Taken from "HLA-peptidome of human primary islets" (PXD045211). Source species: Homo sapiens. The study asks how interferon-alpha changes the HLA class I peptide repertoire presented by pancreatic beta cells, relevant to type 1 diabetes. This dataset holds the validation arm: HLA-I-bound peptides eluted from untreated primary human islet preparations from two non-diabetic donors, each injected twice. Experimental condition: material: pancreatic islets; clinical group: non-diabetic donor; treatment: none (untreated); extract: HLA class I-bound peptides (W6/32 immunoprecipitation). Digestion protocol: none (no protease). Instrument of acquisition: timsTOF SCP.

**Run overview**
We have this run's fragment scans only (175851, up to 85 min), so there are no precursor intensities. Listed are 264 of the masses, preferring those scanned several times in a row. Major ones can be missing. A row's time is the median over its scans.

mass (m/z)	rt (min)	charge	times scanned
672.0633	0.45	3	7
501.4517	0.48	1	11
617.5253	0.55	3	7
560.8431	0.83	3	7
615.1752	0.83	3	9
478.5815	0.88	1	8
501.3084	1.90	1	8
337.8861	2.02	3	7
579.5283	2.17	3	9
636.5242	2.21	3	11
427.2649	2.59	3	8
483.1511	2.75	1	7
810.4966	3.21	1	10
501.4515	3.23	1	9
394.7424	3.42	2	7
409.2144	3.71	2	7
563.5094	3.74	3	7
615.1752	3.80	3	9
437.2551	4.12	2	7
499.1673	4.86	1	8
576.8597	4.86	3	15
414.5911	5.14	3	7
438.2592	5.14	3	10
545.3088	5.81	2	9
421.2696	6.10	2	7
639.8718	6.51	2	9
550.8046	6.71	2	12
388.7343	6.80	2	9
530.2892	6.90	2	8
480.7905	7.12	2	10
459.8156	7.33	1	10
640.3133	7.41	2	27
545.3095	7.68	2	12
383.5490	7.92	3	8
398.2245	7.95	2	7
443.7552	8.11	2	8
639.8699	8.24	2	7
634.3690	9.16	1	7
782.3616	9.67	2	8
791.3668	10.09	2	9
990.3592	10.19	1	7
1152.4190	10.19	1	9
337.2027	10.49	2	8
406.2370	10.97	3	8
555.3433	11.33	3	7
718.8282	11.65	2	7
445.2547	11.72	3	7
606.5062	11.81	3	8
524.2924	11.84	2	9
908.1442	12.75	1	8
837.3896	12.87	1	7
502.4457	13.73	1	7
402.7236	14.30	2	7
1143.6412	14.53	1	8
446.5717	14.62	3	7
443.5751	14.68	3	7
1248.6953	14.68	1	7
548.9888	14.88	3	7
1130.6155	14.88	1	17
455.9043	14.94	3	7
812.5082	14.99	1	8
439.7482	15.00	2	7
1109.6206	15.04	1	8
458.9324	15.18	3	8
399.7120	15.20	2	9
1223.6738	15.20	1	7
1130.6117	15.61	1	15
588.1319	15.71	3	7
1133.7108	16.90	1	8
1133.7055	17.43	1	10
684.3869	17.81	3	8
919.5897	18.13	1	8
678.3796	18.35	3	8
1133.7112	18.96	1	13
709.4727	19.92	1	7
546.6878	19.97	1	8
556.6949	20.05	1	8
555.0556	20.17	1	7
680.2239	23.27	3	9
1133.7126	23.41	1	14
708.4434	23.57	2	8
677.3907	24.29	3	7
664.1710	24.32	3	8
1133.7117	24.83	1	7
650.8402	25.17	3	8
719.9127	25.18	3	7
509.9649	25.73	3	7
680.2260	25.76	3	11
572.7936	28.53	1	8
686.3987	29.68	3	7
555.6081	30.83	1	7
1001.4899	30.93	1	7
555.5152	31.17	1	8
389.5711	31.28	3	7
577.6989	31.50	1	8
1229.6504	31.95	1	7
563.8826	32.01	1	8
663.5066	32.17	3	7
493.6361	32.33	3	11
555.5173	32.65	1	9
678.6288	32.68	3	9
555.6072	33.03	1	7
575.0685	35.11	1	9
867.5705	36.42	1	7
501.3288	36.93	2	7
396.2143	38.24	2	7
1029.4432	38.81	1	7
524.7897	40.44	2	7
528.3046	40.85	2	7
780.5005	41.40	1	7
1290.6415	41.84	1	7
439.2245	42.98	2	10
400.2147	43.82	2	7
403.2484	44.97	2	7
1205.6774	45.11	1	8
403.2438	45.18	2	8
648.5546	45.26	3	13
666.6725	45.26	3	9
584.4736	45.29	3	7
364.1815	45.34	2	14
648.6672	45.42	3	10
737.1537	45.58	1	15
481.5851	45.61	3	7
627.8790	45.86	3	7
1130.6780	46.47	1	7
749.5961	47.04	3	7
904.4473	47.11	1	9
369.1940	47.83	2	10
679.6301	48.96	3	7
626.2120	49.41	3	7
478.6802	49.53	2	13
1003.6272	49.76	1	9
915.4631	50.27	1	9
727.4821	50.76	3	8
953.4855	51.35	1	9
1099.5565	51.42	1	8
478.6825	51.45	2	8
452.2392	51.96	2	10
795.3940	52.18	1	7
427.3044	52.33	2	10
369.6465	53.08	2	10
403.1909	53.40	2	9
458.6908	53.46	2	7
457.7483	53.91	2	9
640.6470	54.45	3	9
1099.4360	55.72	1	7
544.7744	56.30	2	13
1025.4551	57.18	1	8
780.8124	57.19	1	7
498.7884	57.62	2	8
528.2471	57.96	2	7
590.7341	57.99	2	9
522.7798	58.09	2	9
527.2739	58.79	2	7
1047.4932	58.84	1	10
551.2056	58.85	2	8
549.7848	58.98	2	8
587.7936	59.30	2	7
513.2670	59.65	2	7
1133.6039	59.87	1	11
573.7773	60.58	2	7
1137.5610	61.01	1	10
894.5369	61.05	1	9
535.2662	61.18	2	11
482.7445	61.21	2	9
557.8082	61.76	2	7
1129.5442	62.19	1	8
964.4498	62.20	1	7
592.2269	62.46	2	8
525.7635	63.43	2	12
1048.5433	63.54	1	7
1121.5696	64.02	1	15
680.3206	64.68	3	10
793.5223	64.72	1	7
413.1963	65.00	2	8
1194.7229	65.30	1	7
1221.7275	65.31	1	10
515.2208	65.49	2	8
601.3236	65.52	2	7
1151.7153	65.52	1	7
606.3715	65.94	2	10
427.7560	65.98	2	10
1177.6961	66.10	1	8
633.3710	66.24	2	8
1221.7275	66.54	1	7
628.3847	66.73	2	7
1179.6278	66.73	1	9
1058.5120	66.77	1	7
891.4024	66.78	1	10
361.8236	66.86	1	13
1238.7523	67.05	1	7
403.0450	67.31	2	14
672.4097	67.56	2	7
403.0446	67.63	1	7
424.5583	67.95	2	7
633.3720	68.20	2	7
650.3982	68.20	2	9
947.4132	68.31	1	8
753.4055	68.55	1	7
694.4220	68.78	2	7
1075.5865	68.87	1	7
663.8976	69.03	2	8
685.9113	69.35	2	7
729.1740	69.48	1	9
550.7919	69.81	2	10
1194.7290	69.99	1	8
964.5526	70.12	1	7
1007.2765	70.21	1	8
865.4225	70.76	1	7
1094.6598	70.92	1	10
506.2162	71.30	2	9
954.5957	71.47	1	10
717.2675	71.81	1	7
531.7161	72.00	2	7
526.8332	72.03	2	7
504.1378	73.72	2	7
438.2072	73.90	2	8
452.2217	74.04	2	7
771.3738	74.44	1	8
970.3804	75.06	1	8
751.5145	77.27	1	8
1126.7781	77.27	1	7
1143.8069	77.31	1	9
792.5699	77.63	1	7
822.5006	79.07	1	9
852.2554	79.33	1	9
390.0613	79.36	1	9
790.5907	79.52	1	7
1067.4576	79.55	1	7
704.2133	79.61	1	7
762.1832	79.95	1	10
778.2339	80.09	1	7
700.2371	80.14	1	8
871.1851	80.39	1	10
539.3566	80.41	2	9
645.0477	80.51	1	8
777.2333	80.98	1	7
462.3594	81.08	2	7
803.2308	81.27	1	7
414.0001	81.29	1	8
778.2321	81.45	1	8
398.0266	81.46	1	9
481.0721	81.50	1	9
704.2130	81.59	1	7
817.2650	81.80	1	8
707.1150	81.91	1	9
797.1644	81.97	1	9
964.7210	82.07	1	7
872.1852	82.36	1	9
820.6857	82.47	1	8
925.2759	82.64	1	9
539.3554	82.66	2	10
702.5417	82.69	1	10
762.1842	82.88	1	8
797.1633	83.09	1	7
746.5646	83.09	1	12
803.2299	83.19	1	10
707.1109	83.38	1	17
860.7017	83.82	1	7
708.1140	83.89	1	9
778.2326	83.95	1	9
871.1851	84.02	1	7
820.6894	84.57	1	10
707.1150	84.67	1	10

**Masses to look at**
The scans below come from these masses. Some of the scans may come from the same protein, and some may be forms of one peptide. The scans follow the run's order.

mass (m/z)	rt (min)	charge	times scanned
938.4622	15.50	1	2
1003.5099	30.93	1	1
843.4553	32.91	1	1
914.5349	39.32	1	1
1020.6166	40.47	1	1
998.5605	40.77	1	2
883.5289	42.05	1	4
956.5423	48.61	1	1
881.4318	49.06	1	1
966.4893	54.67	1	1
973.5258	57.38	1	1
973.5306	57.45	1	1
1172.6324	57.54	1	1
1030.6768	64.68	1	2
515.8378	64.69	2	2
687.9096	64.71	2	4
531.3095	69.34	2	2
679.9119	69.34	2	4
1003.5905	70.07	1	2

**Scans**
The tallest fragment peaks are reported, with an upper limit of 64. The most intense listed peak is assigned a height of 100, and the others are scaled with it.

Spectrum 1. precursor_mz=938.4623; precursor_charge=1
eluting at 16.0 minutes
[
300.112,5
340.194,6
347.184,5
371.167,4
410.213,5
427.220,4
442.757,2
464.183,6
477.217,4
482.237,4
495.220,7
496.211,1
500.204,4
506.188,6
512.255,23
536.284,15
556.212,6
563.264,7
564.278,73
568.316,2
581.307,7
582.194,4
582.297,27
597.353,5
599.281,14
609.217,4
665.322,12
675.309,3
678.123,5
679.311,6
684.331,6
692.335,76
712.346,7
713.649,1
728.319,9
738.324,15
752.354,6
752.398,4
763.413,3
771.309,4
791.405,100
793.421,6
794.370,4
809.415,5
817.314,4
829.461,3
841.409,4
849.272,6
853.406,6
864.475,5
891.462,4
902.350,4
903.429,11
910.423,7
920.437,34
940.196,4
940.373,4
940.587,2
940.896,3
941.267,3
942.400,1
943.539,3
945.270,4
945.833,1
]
Hits: {"PIESHQVE": "98%"}
Source protein: Islet amyloid polypeptide (IAPP, P10997)
Identified fragments: {"y4": 512.255, "y5": 599.281, "y6": 728.319, "y7": 841.409, "b3": 340.194, "b4": 427.220, "b5": 564.278, "b6": 692.335, "b7": 791.405, "y4-NH3": 495.220, "b6-NH3": 675.309, "a5": 536.284, "a7": 763.413, "precursor-H2O": 920.437}

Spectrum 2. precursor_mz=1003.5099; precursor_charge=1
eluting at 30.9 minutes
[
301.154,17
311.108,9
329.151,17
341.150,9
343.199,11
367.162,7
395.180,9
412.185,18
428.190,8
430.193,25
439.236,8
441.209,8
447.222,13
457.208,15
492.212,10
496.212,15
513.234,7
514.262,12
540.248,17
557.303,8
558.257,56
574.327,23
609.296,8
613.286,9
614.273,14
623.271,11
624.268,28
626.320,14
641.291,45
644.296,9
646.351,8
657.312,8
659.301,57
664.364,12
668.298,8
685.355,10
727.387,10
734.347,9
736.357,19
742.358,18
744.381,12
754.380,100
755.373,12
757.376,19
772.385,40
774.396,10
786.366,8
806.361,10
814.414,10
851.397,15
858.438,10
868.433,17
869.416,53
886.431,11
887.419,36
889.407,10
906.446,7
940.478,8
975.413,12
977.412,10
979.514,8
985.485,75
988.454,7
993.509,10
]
Hits: {"TQAEQTLNV": "99%"}
Source protein: Dystonin (DST, Q03001)
Identified fragments: {"y5": 574.327, "y7": 774.396, "b3": 301.154, "b4": 430.193, "b5": 558.257, "b6": 659.301, "b7": 772.385, "b8": 886.431, "y5-NH3": 557.303, "y6-H2O": 685.355, "y7-NH3": 757.376, "b4-H2O": 412.185, "b5-H2O": 540.248, "b6-H2O": 641.291, "b7-H2O": 754.380, "b7-NH3": 755.373, "b8-H2O": 868.433, "b8-NH3": 869.416, "a7": 744.381, "a8": 858.438, "precursor-H2O": 985.485, "int QAE": 329.151, "int QTL": 343.199, "int QAEQ": 457.208}

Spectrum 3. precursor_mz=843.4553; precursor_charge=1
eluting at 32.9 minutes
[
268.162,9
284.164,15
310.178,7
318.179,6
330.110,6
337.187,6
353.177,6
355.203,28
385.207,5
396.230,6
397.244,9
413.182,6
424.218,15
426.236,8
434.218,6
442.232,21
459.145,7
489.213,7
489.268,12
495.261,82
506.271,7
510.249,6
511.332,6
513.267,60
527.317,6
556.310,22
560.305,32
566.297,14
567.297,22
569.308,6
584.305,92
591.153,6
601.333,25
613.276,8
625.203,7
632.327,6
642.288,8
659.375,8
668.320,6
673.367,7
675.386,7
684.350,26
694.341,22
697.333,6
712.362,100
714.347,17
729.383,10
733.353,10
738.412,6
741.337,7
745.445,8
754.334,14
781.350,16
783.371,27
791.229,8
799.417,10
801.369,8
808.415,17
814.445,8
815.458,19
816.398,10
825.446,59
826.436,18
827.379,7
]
Hits: {"SPVASAAQL": "99%"}
Source protein: Serine/threonine-protein kinase SIK1 (SIK1, P57059)
Identified fragments: {"y5": 489.268, "y6": 560.305, "y7": 659.375, "b3": 284.164, "b4": 355.203, "b5": 442.232, "b6": 513.267, "b7": 584.305, "b8": 712.362, "y4-NH3": 385.207, "y8-H2O": 738.412, "b4-H2O": 337.187, "b5-H2O": 424.218, "b6-H2O": 495.261, "b7-H2O": 566.297, "a7": 556.310, "precursor-H2O": 825.446, "precursor-NH3": 826.436, "int PVA": 268.162, "int PVASA": 426.236}

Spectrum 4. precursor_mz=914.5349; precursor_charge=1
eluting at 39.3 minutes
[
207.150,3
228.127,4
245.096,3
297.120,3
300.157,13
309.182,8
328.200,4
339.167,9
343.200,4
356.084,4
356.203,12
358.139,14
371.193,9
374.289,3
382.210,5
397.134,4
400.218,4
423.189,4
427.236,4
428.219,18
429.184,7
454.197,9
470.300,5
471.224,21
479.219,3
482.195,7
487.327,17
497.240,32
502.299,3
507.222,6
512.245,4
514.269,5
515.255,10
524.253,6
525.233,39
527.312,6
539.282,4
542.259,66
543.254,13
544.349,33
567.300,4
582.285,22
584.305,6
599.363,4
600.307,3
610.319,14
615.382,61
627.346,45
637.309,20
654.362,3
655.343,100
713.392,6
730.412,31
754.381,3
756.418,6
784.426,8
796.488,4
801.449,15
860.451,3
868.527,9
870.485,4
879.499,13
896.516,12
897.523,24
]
Hits: {"ALDAGNIKL": "99%"}
Source protein: Pre-mRNA-processing factor 40 homolog B (PRPF40B, Q6NWY9)
Identified fragments: {"y4": 487.327, "y5": 544.349, "y6": 615.382, "y7": 730.412, "b3": 300.157, "b4": 371.193, "b5": 428.219, "b6": 542.259, "b7": 655.343, "y4-NH3": 470.300, "y5-NH3": 527.312, "y7-NH3": 713.392, "b6-H2O": 524.253, "b6-NH3": 525.233, "a4": 343.200, "a5": 400.218, "a6": 514.269, "a7": 627.346, "precursor-H2O": 896.516, "int DAGN": 358.139, "b6 isotope": 543.254}

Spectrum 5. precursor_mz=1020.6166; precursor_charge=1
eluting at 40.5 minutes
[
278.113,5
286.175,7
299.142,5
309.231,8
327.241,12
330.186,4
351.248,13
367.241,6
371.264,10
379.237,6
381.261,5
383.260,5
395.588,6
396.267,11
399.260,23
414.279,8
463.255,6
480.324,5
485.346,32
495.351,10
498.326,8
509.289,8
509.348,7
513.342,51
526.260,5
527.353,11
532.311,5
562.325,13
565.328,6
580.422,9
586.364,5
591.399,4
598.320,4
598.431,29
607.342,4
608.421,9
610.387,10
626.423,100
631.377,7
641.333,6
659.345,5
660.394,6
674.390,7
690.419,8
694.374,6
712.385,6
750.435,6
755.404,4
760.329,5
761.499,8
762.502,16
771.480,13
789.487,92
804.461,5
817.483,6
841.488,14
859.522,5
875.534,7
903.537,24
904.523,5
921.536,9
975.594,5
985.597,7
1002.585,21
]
Hits: {"KVVSVLYNV": "99%"}
Source protein: V-set domain-containing T-cell activation inhibitor 1 (VTCN1, Q7Z7D3)
Identified fragments: {"y5": 607.342, "y6": 694.374, "b3": 327.241, "b4": 414.279, "b5": 513.342, "b6": 626.423, "b7": 789.487, "b8": 903.537, "b4-H2O": 396.267, "b6-H2O": 608.421, "b7-H2O": 771.480, "a5": 485.346, "a6": 598.431, "a7": 761.499, "a8": 875.534, "precursor-H2O": 1002.585, "int YN": 278.113, "int VVS": 286.175, "int VSVL": 399.260, "int SVLY": 463.255}

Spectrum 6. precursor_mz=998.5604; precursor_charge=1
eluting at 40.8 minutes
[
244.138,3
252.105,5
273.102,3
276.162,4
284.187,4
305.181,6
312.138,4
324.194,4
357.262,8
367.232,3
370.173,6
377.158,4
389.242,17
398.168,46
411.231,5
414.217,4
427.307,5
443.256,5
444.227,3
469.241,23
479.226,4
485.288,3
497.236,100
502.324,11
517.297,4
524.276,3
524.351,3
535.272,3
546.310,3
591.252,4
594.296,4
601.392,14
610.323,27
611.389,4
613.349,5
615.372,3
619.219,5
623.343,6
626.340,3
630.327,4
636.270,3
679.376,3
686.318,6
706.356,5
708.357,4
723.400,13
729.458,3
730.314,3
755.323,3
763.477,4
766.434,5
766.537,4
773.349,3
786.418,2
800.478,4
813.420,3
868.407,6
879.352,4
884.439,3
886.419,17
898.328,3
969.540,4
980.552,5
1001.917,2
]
Hits: {"(pyro)-QSAQVLLEK": "99%"}
Source protein: Dystonin (DST, Q03001)
Identified fragments: {"y2": 276.162, "y3": 389.242, "y4": 502.324, "y5": 601.392, "y6": 729.458, "y7": 800.478, "b4": 398.168, "b5": 497.236, "b6": 610.323, "b7": 723.400, "y4-NH3": 485.288, "b5-H2O": 479.226, "a4": 370.173, "a5": 469.241, "precursor-H2O": 980.552}

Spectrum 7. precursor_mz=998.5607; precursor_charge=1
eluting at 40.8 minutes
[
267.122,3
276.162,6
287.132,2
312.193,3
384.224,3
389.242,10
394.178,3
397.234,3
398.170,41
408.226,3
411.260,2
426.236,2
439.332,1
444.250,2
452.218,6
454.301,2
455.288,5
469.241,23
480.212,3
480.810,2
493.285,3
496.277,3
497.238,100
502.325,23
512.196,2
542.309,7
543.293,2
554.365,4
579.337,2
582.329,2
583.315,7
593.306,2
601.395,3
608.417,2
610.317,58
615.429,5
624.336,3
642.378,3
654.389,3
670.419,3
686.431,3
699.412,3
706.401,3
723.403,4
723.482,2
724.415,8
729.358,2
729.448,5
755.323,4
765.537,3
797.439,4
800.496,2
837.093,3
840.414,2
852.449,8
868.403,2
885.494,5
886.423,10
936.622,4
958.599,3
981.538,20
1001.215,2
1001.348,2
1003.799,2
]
Same precursor as scan 6 and at about the same time. Shared peaks include that scan's b6, b7, y2, y3, y4, y5, y6 and y7.
Hits: {"(pyro)-QSAQVLLEK": "99%"}
Source protein: Dystonin (DST, Q03001)
Identified fragments: {"y2": 276.162, "y3": 389.242, "y4": 502.325, "y5": 601.395, "y6": 729.448, "y7": 800.496, "b4": 398.170, "b5": 497.238, "b6": 610.317, "b7": 723.403, "b8": 852.449, "b5-NH3": 480.212, "a5": 469.241, "a6": 582.329, "precursor-NH3": 981.538, "int SAQ": 287.132, "int QVLL": 454.301, "int VLLE": 455.288}

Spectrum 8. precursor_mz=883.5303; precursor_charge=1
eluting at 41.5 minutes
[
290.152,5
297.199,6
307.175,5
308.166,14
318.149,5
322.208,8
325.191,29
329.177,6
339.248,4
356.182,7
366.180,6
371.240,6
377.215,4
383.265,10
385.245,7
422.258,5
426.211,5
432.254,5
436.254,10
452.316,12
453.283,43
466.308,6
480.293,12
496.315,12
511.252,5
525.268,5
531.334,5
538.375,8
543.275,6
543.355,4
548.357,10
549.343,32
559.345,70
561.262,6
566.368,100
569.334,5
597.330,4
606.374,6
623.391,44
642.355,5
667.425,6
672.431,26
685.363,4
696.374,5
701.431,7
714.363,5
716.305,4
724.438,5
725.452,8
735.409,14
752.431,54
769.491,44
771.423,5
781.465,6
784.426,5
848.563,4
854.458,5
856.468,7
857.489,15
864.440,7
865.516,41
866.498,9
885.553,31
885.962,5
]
Hits: {"NPLKLGEL": "99%"}
Source protein: Pseudouridylate synthase 7 homolog (PUS7, Q96PZ0)
Identified fragments: {"y5": 559.345, "y6": 672.431, "y7": 769.491, "b3": 325.191, "b4": 453.283, "b5": 566.368, "b6": 623.391, "b7": 752.431, "b4-NH3": 436.254, "b5-H2O": 548.357, "b5-NH3": 549.343, "b7-NH3": 735.409, "a5": 538.375, "a7": 724.438, "precursor-H2O": 865.516, "precursor-NH3": 866.498}

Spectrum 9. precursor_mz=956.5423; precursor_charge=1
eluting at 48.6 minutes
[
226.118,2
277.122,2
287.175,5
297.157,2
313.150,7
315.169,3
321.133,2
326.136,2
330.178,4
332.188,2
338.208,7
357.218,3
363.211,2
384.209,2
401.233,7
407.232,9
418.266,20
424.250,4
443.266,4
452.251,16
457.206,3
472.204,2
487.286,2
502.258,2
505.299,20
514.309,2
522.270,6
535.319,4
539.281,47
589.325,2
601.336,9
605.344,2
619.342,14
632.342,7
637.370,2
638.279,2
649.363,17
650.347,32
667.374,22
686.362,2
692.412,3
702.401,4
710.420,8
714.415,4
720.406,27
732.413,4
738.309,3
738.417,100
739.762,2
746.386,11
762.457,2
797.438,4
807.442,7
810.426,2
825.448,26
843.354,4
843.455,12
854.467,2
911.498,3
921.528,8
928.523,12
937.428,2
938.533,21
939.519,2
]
Hits: {"(pyro)-QLLNSKASL": "99%"}
Source protein: V-set domain-containing T-cell activation inhibitor 1 (VTCN1, Q7Z7D3)
Identified fragments: {"y4": 418.266, "y5": 505.299, "y6": 619.342, "b3": 338.208, "b4": 452.251, "b5": 539.281, "b6": 667.374, "b7": 738.417, "b8": 825.448, "y5-H2O": 487.286, "y6-H2O": 601.336, "y7-H2O": 714.415, "b6-H2O": 649.363, "b6-NH3": 650.347, "b7-H2O": 720.406, "b8-H2O": 807.442, "a4": 424.250, "a7": 710.420, "precursor-H2O": 938.533, "precursor-NH3": 939.519, "int SKA": 287.175, "int LNS-H2O": 297.157, "int LNS": 315.169, "int NSK": 330.178, "int LNSK": 443.266}

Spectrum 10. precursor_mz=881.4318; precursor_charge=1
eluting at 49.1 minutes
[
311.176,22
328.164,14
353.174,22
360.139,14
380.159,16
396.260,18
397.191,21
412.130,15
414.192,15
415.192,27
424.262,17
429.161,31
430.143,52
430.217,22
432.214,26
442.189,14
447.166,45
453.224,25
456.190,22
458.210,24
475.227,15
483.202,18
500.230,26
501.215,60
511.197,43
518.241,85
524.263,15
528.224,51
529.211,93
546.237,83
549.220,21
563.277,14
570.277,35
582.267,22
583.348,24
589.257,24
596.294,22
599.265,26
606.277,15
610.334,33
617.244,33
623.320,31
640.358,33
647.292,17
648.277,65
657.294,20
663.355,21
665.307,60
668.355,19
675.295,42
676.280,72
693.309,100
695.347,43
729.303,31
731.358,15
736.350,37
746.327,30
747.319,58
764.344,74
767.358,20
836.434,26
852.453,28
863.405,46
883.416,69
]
Hits: {"SMNGGVFAV": "99%"}
Source protein: Cystine/glutamate transporter (SLC7A11, Q9UPY5)
Identified fragments: {"y7": 663.355, "b5": 447.166, "b6": 546.237, "b7": 693.309, "b8": 764.344, "b5-H2O": 429.161, "b5-NH3": 430.143, "b6-H2O": 528.224, "b6-NH3": 529.211, "b7-H2O": 675.295, "b7-NH3": 676.280, "b8-H2O": 746.327, "b8-NH3": 747.319, "a6": 518.241, "a7": 665.307, "a8": 736.350, "precursor-H2O": 863.405, "int NGGV": 328.164, "int MNGG": 360.139}

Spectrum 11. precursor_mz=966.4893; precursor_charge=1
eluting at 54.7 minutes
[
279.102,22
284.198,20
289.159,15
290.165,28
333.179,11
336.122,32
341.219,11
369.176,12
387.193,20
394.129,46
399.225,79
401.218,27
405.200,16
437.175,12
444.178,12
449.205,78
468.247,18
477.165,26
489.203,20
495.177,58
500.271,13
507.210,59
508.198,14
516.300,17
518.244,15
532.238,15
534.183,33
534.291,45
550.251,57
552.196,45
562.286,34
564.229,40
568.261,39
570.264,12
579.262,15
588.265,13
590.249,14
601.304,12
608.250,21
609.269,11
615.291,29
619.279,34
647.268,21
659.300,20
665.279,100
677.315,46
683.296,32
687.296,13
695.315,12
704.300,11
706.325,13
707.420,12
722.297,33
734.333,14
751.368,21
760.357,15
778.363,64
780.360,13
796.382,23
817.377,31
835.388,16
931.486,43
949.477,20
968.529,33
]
Hits: {"GLIDYDTGI": "99%"}
Source protein: Dystonin (DST, Q03001)
Identified fragments: {"y4": 405.200, "y5": 568.261, "y6": 683.296, "y7": 796.382, "b3": 284.198, "b4": 399.225, "b5": 562.286, "b6": 677.315, "b7": 778.363, "b8": 835.388, "y4-H2O": 387.193, "y5-H2O": 550.251, "y6-H2O": 665.279, "b6-H2O": 659.300, "b7-H2O": 760.357, "b8-H2O": 817.377, "a5": 534.291, "int DYD": 394.129, "int YDTG": 437.175, "int DYDT": 495.177, "int IDYD": 507.210}

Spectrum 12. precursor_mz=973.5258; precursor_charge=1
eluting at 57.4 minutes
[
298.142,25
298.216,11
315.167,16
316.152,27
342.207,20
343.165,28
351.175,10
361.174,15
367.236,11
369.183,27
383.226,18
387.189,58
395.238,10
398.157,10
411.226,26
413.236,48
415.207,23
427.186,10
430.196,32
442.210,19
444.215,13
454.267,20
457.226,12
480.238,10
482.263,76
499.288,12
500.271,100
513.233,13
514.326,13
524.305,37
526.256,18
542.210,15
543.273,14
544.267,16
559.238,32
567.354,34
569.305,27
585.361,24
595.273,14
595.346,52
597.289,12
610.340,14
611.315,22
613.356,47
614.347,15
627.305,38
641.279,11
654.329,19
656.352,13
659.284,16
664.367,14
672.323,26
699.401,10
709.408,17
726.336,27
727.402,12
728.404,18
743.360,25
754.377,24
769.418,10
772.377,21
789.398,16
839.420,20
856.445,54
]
Hits: {"ALLDSLNEV": "99%"}
Source protein: Dystonin (DST, Q03001)
Identified fragments: {"y3": 361.174, "y7": 789.398, "b3": 298.216, "b4": 413.236, "b5": 500.271, "b6": 613.356, "b7": 727.402, "b8": 856.445, "y3-H2O": 343.165, "y4-NH3": 457.226, "y5-H2O": 543.273, "y5-NH3": 544.267, "y6-NH3": 659.284, "y7-NH3": 772.377, "b4-H2O": 395.238, "b5-H2O": 482.263, "b6-H2O": 595.346, "b8-NH3": 839.420, "a6": 585.361, "a7": 699.401, "int LDS-H2O": 298.142, "int SLN": 315.167, "int LDS": 316.152, "int LLD": 342.207, "int DSLN": 430.196, "int SLNE": 444.215}

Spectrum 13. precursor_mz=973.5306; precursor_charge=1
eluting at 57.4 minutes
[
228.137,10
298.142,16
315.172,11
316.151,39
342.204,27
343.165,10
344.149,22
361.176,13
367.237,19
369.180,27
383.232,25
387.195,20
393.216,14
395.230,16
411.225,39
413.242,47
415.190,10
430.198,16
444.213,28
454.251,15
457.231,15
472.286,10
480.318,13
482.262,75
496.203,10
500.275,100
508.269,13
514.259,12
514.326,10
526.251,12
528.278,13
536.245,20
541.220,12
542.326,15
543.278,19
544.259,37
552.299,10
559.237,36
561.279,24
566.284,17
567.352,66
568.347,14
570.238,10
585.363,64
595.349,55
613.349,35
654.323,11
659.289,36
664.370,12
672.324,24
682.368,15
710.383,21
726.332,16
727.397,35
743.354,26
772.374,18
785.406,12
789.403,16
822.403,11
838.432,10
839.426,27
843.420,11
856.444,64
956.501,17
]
The same precursor as scan 12 and at about the same time. Shared peaks include that scan's b4, b5, b6, b7, b8, y3 and y7.
Hits: {"ALLDSLNEV": "99%"}
Source protein: Dystonin (DST, Q03001)
Identified fragments: {"y3": 361.176, "y5": 561.279, "y7": 789.403, "b4": 413.242, "b5": 500.275, "b6": 613.349, "b7": 727.397, "b8": 856.444, "y3-H2O": 343.165, "y4-NH3": 457.231, "y5-H2O": 543.278, "y5-NH3": 544.259, "y6-NH3": 659.289, "y7-NH3": 772.374, "b4-H2O": 395.230, "b5-H2O": 482.262, "b6-H2O": 595.349, "b7-NH3": 710.383, "b8-H2O": 838.432, "b8-NH3": 839.426, "a5": 472.286, "a6": 585.363, "precursor-NH3": 956.501, "int LN": 228.137, "int LDS-H2O": 298.142, "int SLN": 315.172, "int LDS": 316.151, "int LLD": 342.204, "int DSLN": 430.198, "int SLNE": 444.213}

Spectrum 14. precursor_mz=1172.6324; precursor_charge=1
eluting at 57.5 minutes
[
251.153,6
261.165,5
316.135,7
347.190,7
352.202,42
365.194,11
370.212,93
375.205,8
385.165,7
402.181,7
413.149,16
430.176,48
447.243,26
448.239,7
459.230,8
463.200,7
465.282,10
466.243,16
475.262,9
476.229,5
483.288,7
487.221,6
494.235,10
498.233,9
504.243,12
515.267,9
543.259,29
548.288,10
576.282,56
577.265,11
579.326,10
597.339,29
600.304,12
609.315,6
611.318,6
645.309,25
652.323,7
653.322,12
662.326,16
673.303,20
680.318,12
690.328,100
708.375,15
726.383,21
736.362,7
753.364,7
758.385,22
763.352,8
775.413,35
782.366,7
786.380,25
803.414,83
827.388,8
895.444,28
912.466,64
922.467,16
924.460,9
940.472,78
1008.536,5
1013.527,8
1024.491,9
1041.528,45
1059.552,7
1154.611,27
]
Hits: {"FIWENIHTL": "99%"}
Source protein: Dystonin (DST, Q03001)
Identified fragments: {"y3": 370.212, "y4": 483.288, "y5": 597.339, "y6": 726.383, "y7": 912.466, "b2": 261.165, "b3": 447.243, "b4": 576.282, "b5": 690.328, "b6": 803.414, "b7": 940.472, "b8": 1041.528, "y3-H2O": 352.202, "y4-H2O": 465.282, "y5-H2O": 579.326, "y6-H2O": 708.375, "y7-NH3": 895.444, "y8-NH3": 1008.536, "b5-NH3": 673.303, "b6-NH3": 786.380, "b7-H2O": 922.467, "b8-NH3": 1024.491, "a4": 548.288, "a5": 662.326, "a6": 775.413, "a8": 1013.527, "precursor-H2O": 1154.611, "int IH": 251.153, "int WE": 316.135, "int NIH": 365.194, "int WEN": 430.176, "int NIHT": 466.243, "int ENIH": 494.235, "int IWEN": 543.259, "b3 isotope": 448.239}

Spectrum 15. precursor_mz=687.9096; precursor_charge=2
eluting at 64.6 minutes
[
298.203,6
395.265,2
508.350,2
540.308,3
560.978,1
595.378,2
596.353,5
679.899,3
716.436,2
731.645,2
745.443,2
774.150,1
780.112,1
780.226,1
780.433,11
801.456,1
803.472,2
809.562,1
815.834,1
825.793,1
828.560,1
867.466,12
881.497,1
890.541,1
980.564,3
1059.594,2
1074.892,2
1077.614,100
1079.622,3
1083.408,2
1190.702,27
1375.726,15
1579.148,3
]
Hits: {"ALLPLSPYLM(ox)LK": "90%"}
Source protein: V-set domain-containing T-cell activation inhibitor 1 (VTCN1, Q7Z7D3)
Identified fragments: {"y6": 780.433, "y7": 867.466, "y8": 980.564, "y9": 1077.614, "y10": 1190.702, "b3": 298.203, "b4": 395.265, "b5": 508.350, "b6": 595.378, "y6-CH4SO": 716.436, "y7-CH4SO": 803.472, "y9-H2O": 1059.594}

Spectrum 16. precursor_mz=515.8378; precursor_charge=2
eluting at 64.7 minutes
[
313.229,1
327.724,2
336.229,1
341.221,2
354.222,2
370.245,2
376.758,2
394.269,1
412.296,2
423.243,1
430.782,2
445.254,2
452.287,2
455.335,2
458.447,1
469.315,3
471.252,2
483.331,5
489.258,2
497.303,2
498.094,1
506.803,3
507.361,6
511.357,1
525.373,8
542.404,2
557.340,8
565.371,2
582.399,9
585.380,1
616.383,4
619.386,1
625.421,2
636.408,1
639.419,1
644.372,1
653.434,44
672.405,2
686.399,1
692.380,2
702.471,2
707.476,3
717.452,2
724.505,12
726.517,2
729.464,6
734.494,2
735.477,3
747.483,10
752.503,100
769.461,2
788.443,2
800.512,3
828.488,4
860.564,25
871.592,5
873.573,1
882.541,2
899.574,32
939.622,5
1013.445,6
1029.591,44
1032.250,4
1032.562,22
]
Hits: {"GILKLQVFL": "99%"}
Source protein: Islet amyloid polypeptide (IAPP, P10997)
Identified fragments: {"y5": 619.386, "y6": 747.483, "y7": 860.564, "y7++": 430.782, "b4": 412.296, "b5": 525.373, "b6": 653.434, "b7": 752.503, "b7++": 376.758, "b8": 899.574, "b5-H2O": 507.361, "b6-NH3": 636.408, "b7-H2O": 734.494, "b7-NH3": 735.477, "b8-NH3": 882.541, "a7": 724.505, "int LQV": 341.221, "int KLQ": 370.245, "int KLQV": 469.315, "int LKLQ": 483.331}

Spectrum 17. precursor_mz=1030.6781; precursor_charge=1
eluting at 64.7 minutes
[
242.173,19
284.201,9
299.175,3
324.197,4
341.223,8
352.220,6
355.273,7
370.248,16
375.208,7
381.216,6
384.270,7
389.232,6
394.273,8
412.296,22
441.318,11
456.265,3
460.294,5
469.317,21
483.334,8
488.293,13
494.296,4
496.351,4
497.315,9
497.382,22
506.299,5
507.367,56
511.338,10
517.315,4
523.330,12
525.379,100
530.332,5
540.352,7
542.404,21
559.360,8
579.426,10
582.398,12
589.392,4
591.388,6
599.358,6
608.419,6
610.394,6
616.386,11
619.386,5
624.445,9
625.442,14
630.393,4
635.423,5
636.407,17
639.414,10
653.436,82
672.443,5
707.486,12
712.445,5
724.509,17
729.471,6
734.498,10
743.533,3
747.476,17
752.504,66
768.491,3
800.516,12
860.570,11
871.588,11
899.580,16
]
The same neutral mass as scan 16, in a different charge state and at about the same time. Recurring here: scan 16's b4, b5, b6, b7, b8, y5, y6 and y7.
Hits: {"GILKLQVFL": "99%"}
Source protein: Islet amyloid polypeptide (IAPP, P10997)
Identified fragments: {"y4": 506.299, "y5": 619.386, "y6": 747.476, "y7": 860.570, "b3": 284.201, "b4": 412.296, "b5": 525.379, "b6": 653.436, "b7": 752.504, "b8": 899.580, "y4-H2O": 488.293, "b5-H2O": 507.367, "b6-H2O": 635.423, "b6-NH3": 636.407, "b7-H2O": 734.498, "a5": 497.382, "a6": 625.442, "a7": 724.509, "a8": 871.588, "int LQV": 341.223, "int ILK": 355.273, "int KLQ": 370.248, "int QVF": 375.208, "int KLQV": 469.317, "int LKLQ": 483.334}

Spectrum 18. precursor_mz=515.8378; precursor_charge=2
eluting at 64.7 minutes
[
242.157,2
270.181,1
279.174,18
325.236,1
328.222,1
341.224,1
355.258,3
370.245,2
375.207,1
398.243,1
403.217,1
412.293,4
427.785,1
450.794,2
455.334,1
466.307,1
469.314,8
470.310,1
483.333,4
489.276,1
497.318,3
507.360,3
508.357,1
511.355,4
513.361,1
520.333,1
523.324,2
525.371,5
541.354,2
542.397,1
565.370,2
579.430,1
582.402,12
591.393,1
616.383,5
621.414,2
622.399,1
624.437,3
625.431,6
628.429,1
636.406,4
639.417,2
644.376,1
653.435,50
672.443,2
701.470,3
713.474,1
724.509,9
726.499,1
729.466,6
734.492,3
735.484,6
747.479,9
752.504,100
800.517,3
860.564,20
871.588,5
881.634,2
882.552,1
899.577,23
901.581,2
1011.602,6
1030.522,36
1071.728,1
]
Same precursor as scan 16 and at about the same time. The peaks in common include scan 16's b4, b5, b6, b7, b8, y6 and y7.
Hits: {"GILKLQVFL": "99%"}
Source protein: Islet amyloid polypeptide (IAPP, P10997)
Identified fragments: {"y2": 279.174, "y6": 747.479, "y7": 860.564, "b4": 412.293, "b5": 525.371, "b6": 653.435, "b7": 752.504, "b8": 899.577, "y4-NH3": 489.276, "b5-H2O": 507.360, "b5-NH3": 508.357, "b6-NH3": 636.406, "b7-H2O": 734.492, "b7-NH3": 735.484, "b8-NH3": 882.552, "a7": 724.509, "a8": 871.588, "int LQV": 341.224, "int KLQ": 370.245, "int QVF": 375.207, "int KLQV": 469.314, "int LKLQ": 483.333, "int KLQV isotope": 470.310}

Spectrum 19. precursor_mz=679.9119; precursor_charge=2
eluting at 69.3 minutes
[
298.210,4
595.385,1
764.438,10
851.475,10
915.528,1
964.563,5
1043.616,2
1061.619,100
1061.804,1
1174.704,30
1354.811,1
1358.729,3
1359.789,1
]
Relative to scan 15, the neutral mass is about 16.00 Da lighter. Shared peaks include that scan's b3 and b6. Shifted by that mass: scan 15's y6 to 764.438, y7 to 851.475, y8 to 964.563, y9 to 1061.619, y10 to 1174.704.
Hits: {"ALLPLSPYLMLK": "90%"}
Source protein: V-set domain-containing T-cell activation inhibitor 1 (VTCN1, Q7Z7D3)
Identified fragments: {"y6": 764.438, "y7": 851.475, "y8": 964.563, "y9": 1061.619, "y10": 1174.704, "b3": 298.210, "b6": 595.385, "y9-H2O": 1043.616}

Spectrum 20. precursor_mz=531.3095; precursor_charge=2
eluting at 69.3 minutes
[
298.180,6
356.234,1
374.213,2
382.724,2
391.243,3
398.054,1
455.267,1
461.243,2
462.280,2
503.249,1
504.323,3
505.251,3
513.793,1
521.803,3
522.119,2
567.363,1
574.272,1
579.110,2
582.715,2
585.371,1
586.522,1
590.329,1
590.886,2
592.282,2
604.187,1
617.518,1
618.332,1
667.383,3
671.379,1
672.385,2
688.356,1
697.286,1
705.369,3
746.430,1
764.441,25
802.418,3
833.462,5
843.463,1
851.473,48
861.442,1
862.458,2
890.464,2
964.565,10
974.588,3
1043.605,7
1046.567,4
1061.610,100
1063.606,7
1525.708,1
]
Against scan 19, the neutral mass is about 297.20 Da lighter. The peaks in common include scan 19's y6, y7 and y8. Shifted by that mass: that scan's b6 to 298.180 (b3 here).
Hits: {"PLSPYLMLK": "99%"}
Source protein: V-set domain-containing T-cell activation inhibitor 1 (VTCN1, Q7Z7D3)
Identified fragments: {"y3": 391.243, "y4": 504.323, "y5": 667.383, "y6": 764.441, "y6++": 382.724, "y7": 851.473, "y8": 964.565, "b3": 298.180, "b6": 671.379, "b7": 802.418, "y3-NH3": 374.213, "y7-H2O": 833.462, "precursor": 1061.610, "int LSPY": 461.243, "int PYLM": 505.251, "int PYLML": 618.332}

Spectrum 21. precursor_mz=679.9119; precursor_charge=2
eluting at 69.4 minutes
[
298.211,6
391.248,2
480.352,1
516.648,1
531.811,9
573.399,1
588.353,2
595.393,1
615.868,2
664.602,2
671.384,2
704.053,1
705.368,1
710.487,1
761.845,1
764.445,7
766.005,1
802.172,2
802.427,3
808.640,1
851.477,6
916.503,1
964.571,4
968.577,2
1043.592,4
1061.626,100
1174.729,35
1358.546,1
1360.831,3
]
The same precursor as scan 19 and at about the same time. Shared peaks include that scan's b3, b6, y6, y7, y8, y9 and y10.
Hits: {"ALLPLSPYLMLK": "99%"}
Source protein: V-set domain-containing T-cell activation inhibitor 1 (VTCN1, Q7Z7D3)
Identified fragments: {"y3": 391.248, "y6": 764.445, "y7": 851.477, "y8": 964.571, "y9": 1061.626, "y10": 1174.729, "b3": 298.211, "b6": 595.393, "b9": 968.577, "y9-H2O": 1043.592, "precursor-NH3++": 671.384}

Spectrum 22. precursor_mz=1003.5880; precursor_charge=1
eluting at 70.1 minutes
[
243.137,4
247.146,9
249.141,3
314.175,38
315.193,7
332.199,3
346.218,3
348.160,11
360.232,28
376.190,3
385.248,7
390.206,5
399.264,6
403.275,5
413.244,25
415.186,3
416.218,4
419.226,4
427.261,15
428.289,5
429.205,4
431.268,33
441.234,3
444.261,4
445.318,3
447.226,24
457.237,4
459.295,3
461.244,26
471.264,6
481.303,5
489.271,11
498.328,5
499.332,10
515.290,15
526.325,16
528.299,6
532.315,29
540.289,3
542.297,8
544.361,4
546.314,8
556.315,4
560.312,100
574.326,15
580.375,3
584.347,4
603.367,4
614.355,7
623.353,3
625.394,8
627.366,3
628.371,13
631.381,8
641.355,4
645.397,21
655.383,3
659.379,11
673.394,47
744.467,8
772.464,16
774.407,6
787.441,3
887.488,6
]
Hits: {"FVIAELVNV": "99%"}
Source protein: General transcription factor IIH subunit 5 (GTF2H5, Q6ZYL4)
Identified fragments: {"b2": 247.146, "b3": 360.232, "b4": 431.268, "b5": 560.312, "b6": 673.394, "b7": 772.464, "y4-NH3": 427.261, "b5-H2O": 542.297, "b6-H2O": 655.383, "a4": 403.275, "a5": 532.315, "a6": 645.397, "a7": 744.467, "int EL": 243.137, "int IAE": 314.175, "int VIAE": 413.244}

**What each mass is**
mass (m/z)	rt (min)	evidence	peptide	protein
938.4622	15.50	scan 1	PIESHQVE	IAPP
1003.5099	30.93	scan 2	TQAEQTLNV	DST
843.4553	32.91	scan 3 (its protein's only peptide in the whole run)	SPVASAAQL	SIK1 (rests on one peptide)
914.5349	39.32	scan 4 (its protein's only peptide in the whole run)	ALDAGNIKL	PRPF40B (rests on one peptide)
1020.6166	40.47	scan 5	KVVSVLYNV	VTCN1
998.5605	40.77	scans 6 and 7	(pyro)-QSAQVLLEK	DST
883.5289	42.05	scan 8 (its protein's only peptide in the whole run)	NPLKLGEL	PUS7 (rests on one peptide)
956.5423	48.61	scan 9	(pyro)-QLLNSKASL	VTCN1
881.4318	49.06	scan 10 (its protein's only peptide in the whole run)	SMNGGVFAV	SLC7A11 (rests on one peptide)
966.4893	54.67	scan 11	GLIDYDTGI	DST
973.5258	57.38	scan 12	ALLDSLNEV	DST
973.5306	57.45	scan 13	ALLDSLNEV	DST
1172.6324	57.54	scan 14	FIWENIHTL	DST
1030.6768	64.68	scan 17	GILKLQVFL	IAPP
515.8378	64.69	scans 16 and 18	GILKLQVFL	IAPP
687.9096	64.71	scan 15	ALLPLSPYLM(ox)LK	VTCN1
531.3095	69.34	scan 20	PLSPYLMLK	VTCN1
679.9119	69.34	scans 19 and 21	ALLPLSPYLMLK	VTCN1
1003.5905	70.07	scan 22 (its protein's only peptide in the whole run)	FVIAELVNV	GTF2H5 (rests on one peptide)

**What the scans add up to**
- Scans 1, 16, 17 and 18: 2 peptides of Islet amyloid polypeptide (IAPP, P10997). These scans cover residues 2-10 and 24-31 of its 89 residues.
- Scans 2, 6, 7, 11, 12, 13 and 14: 5 peptides of Dystonin (DST, Q03001). These scans cover residues 1576-1584, 3872-3880, 5774-5782, 6137-6145 and 6612-6620 of its 7570 residues.
- Scans 5, 9, 15, 19, 20 and 21: 4 peptides of V-set domain-containing T-cell activation inhibitor 1 (VTCN1, Q7Z7D3). These scans cover residues 209-217, 252-260 and 271-282 of its 282 residues.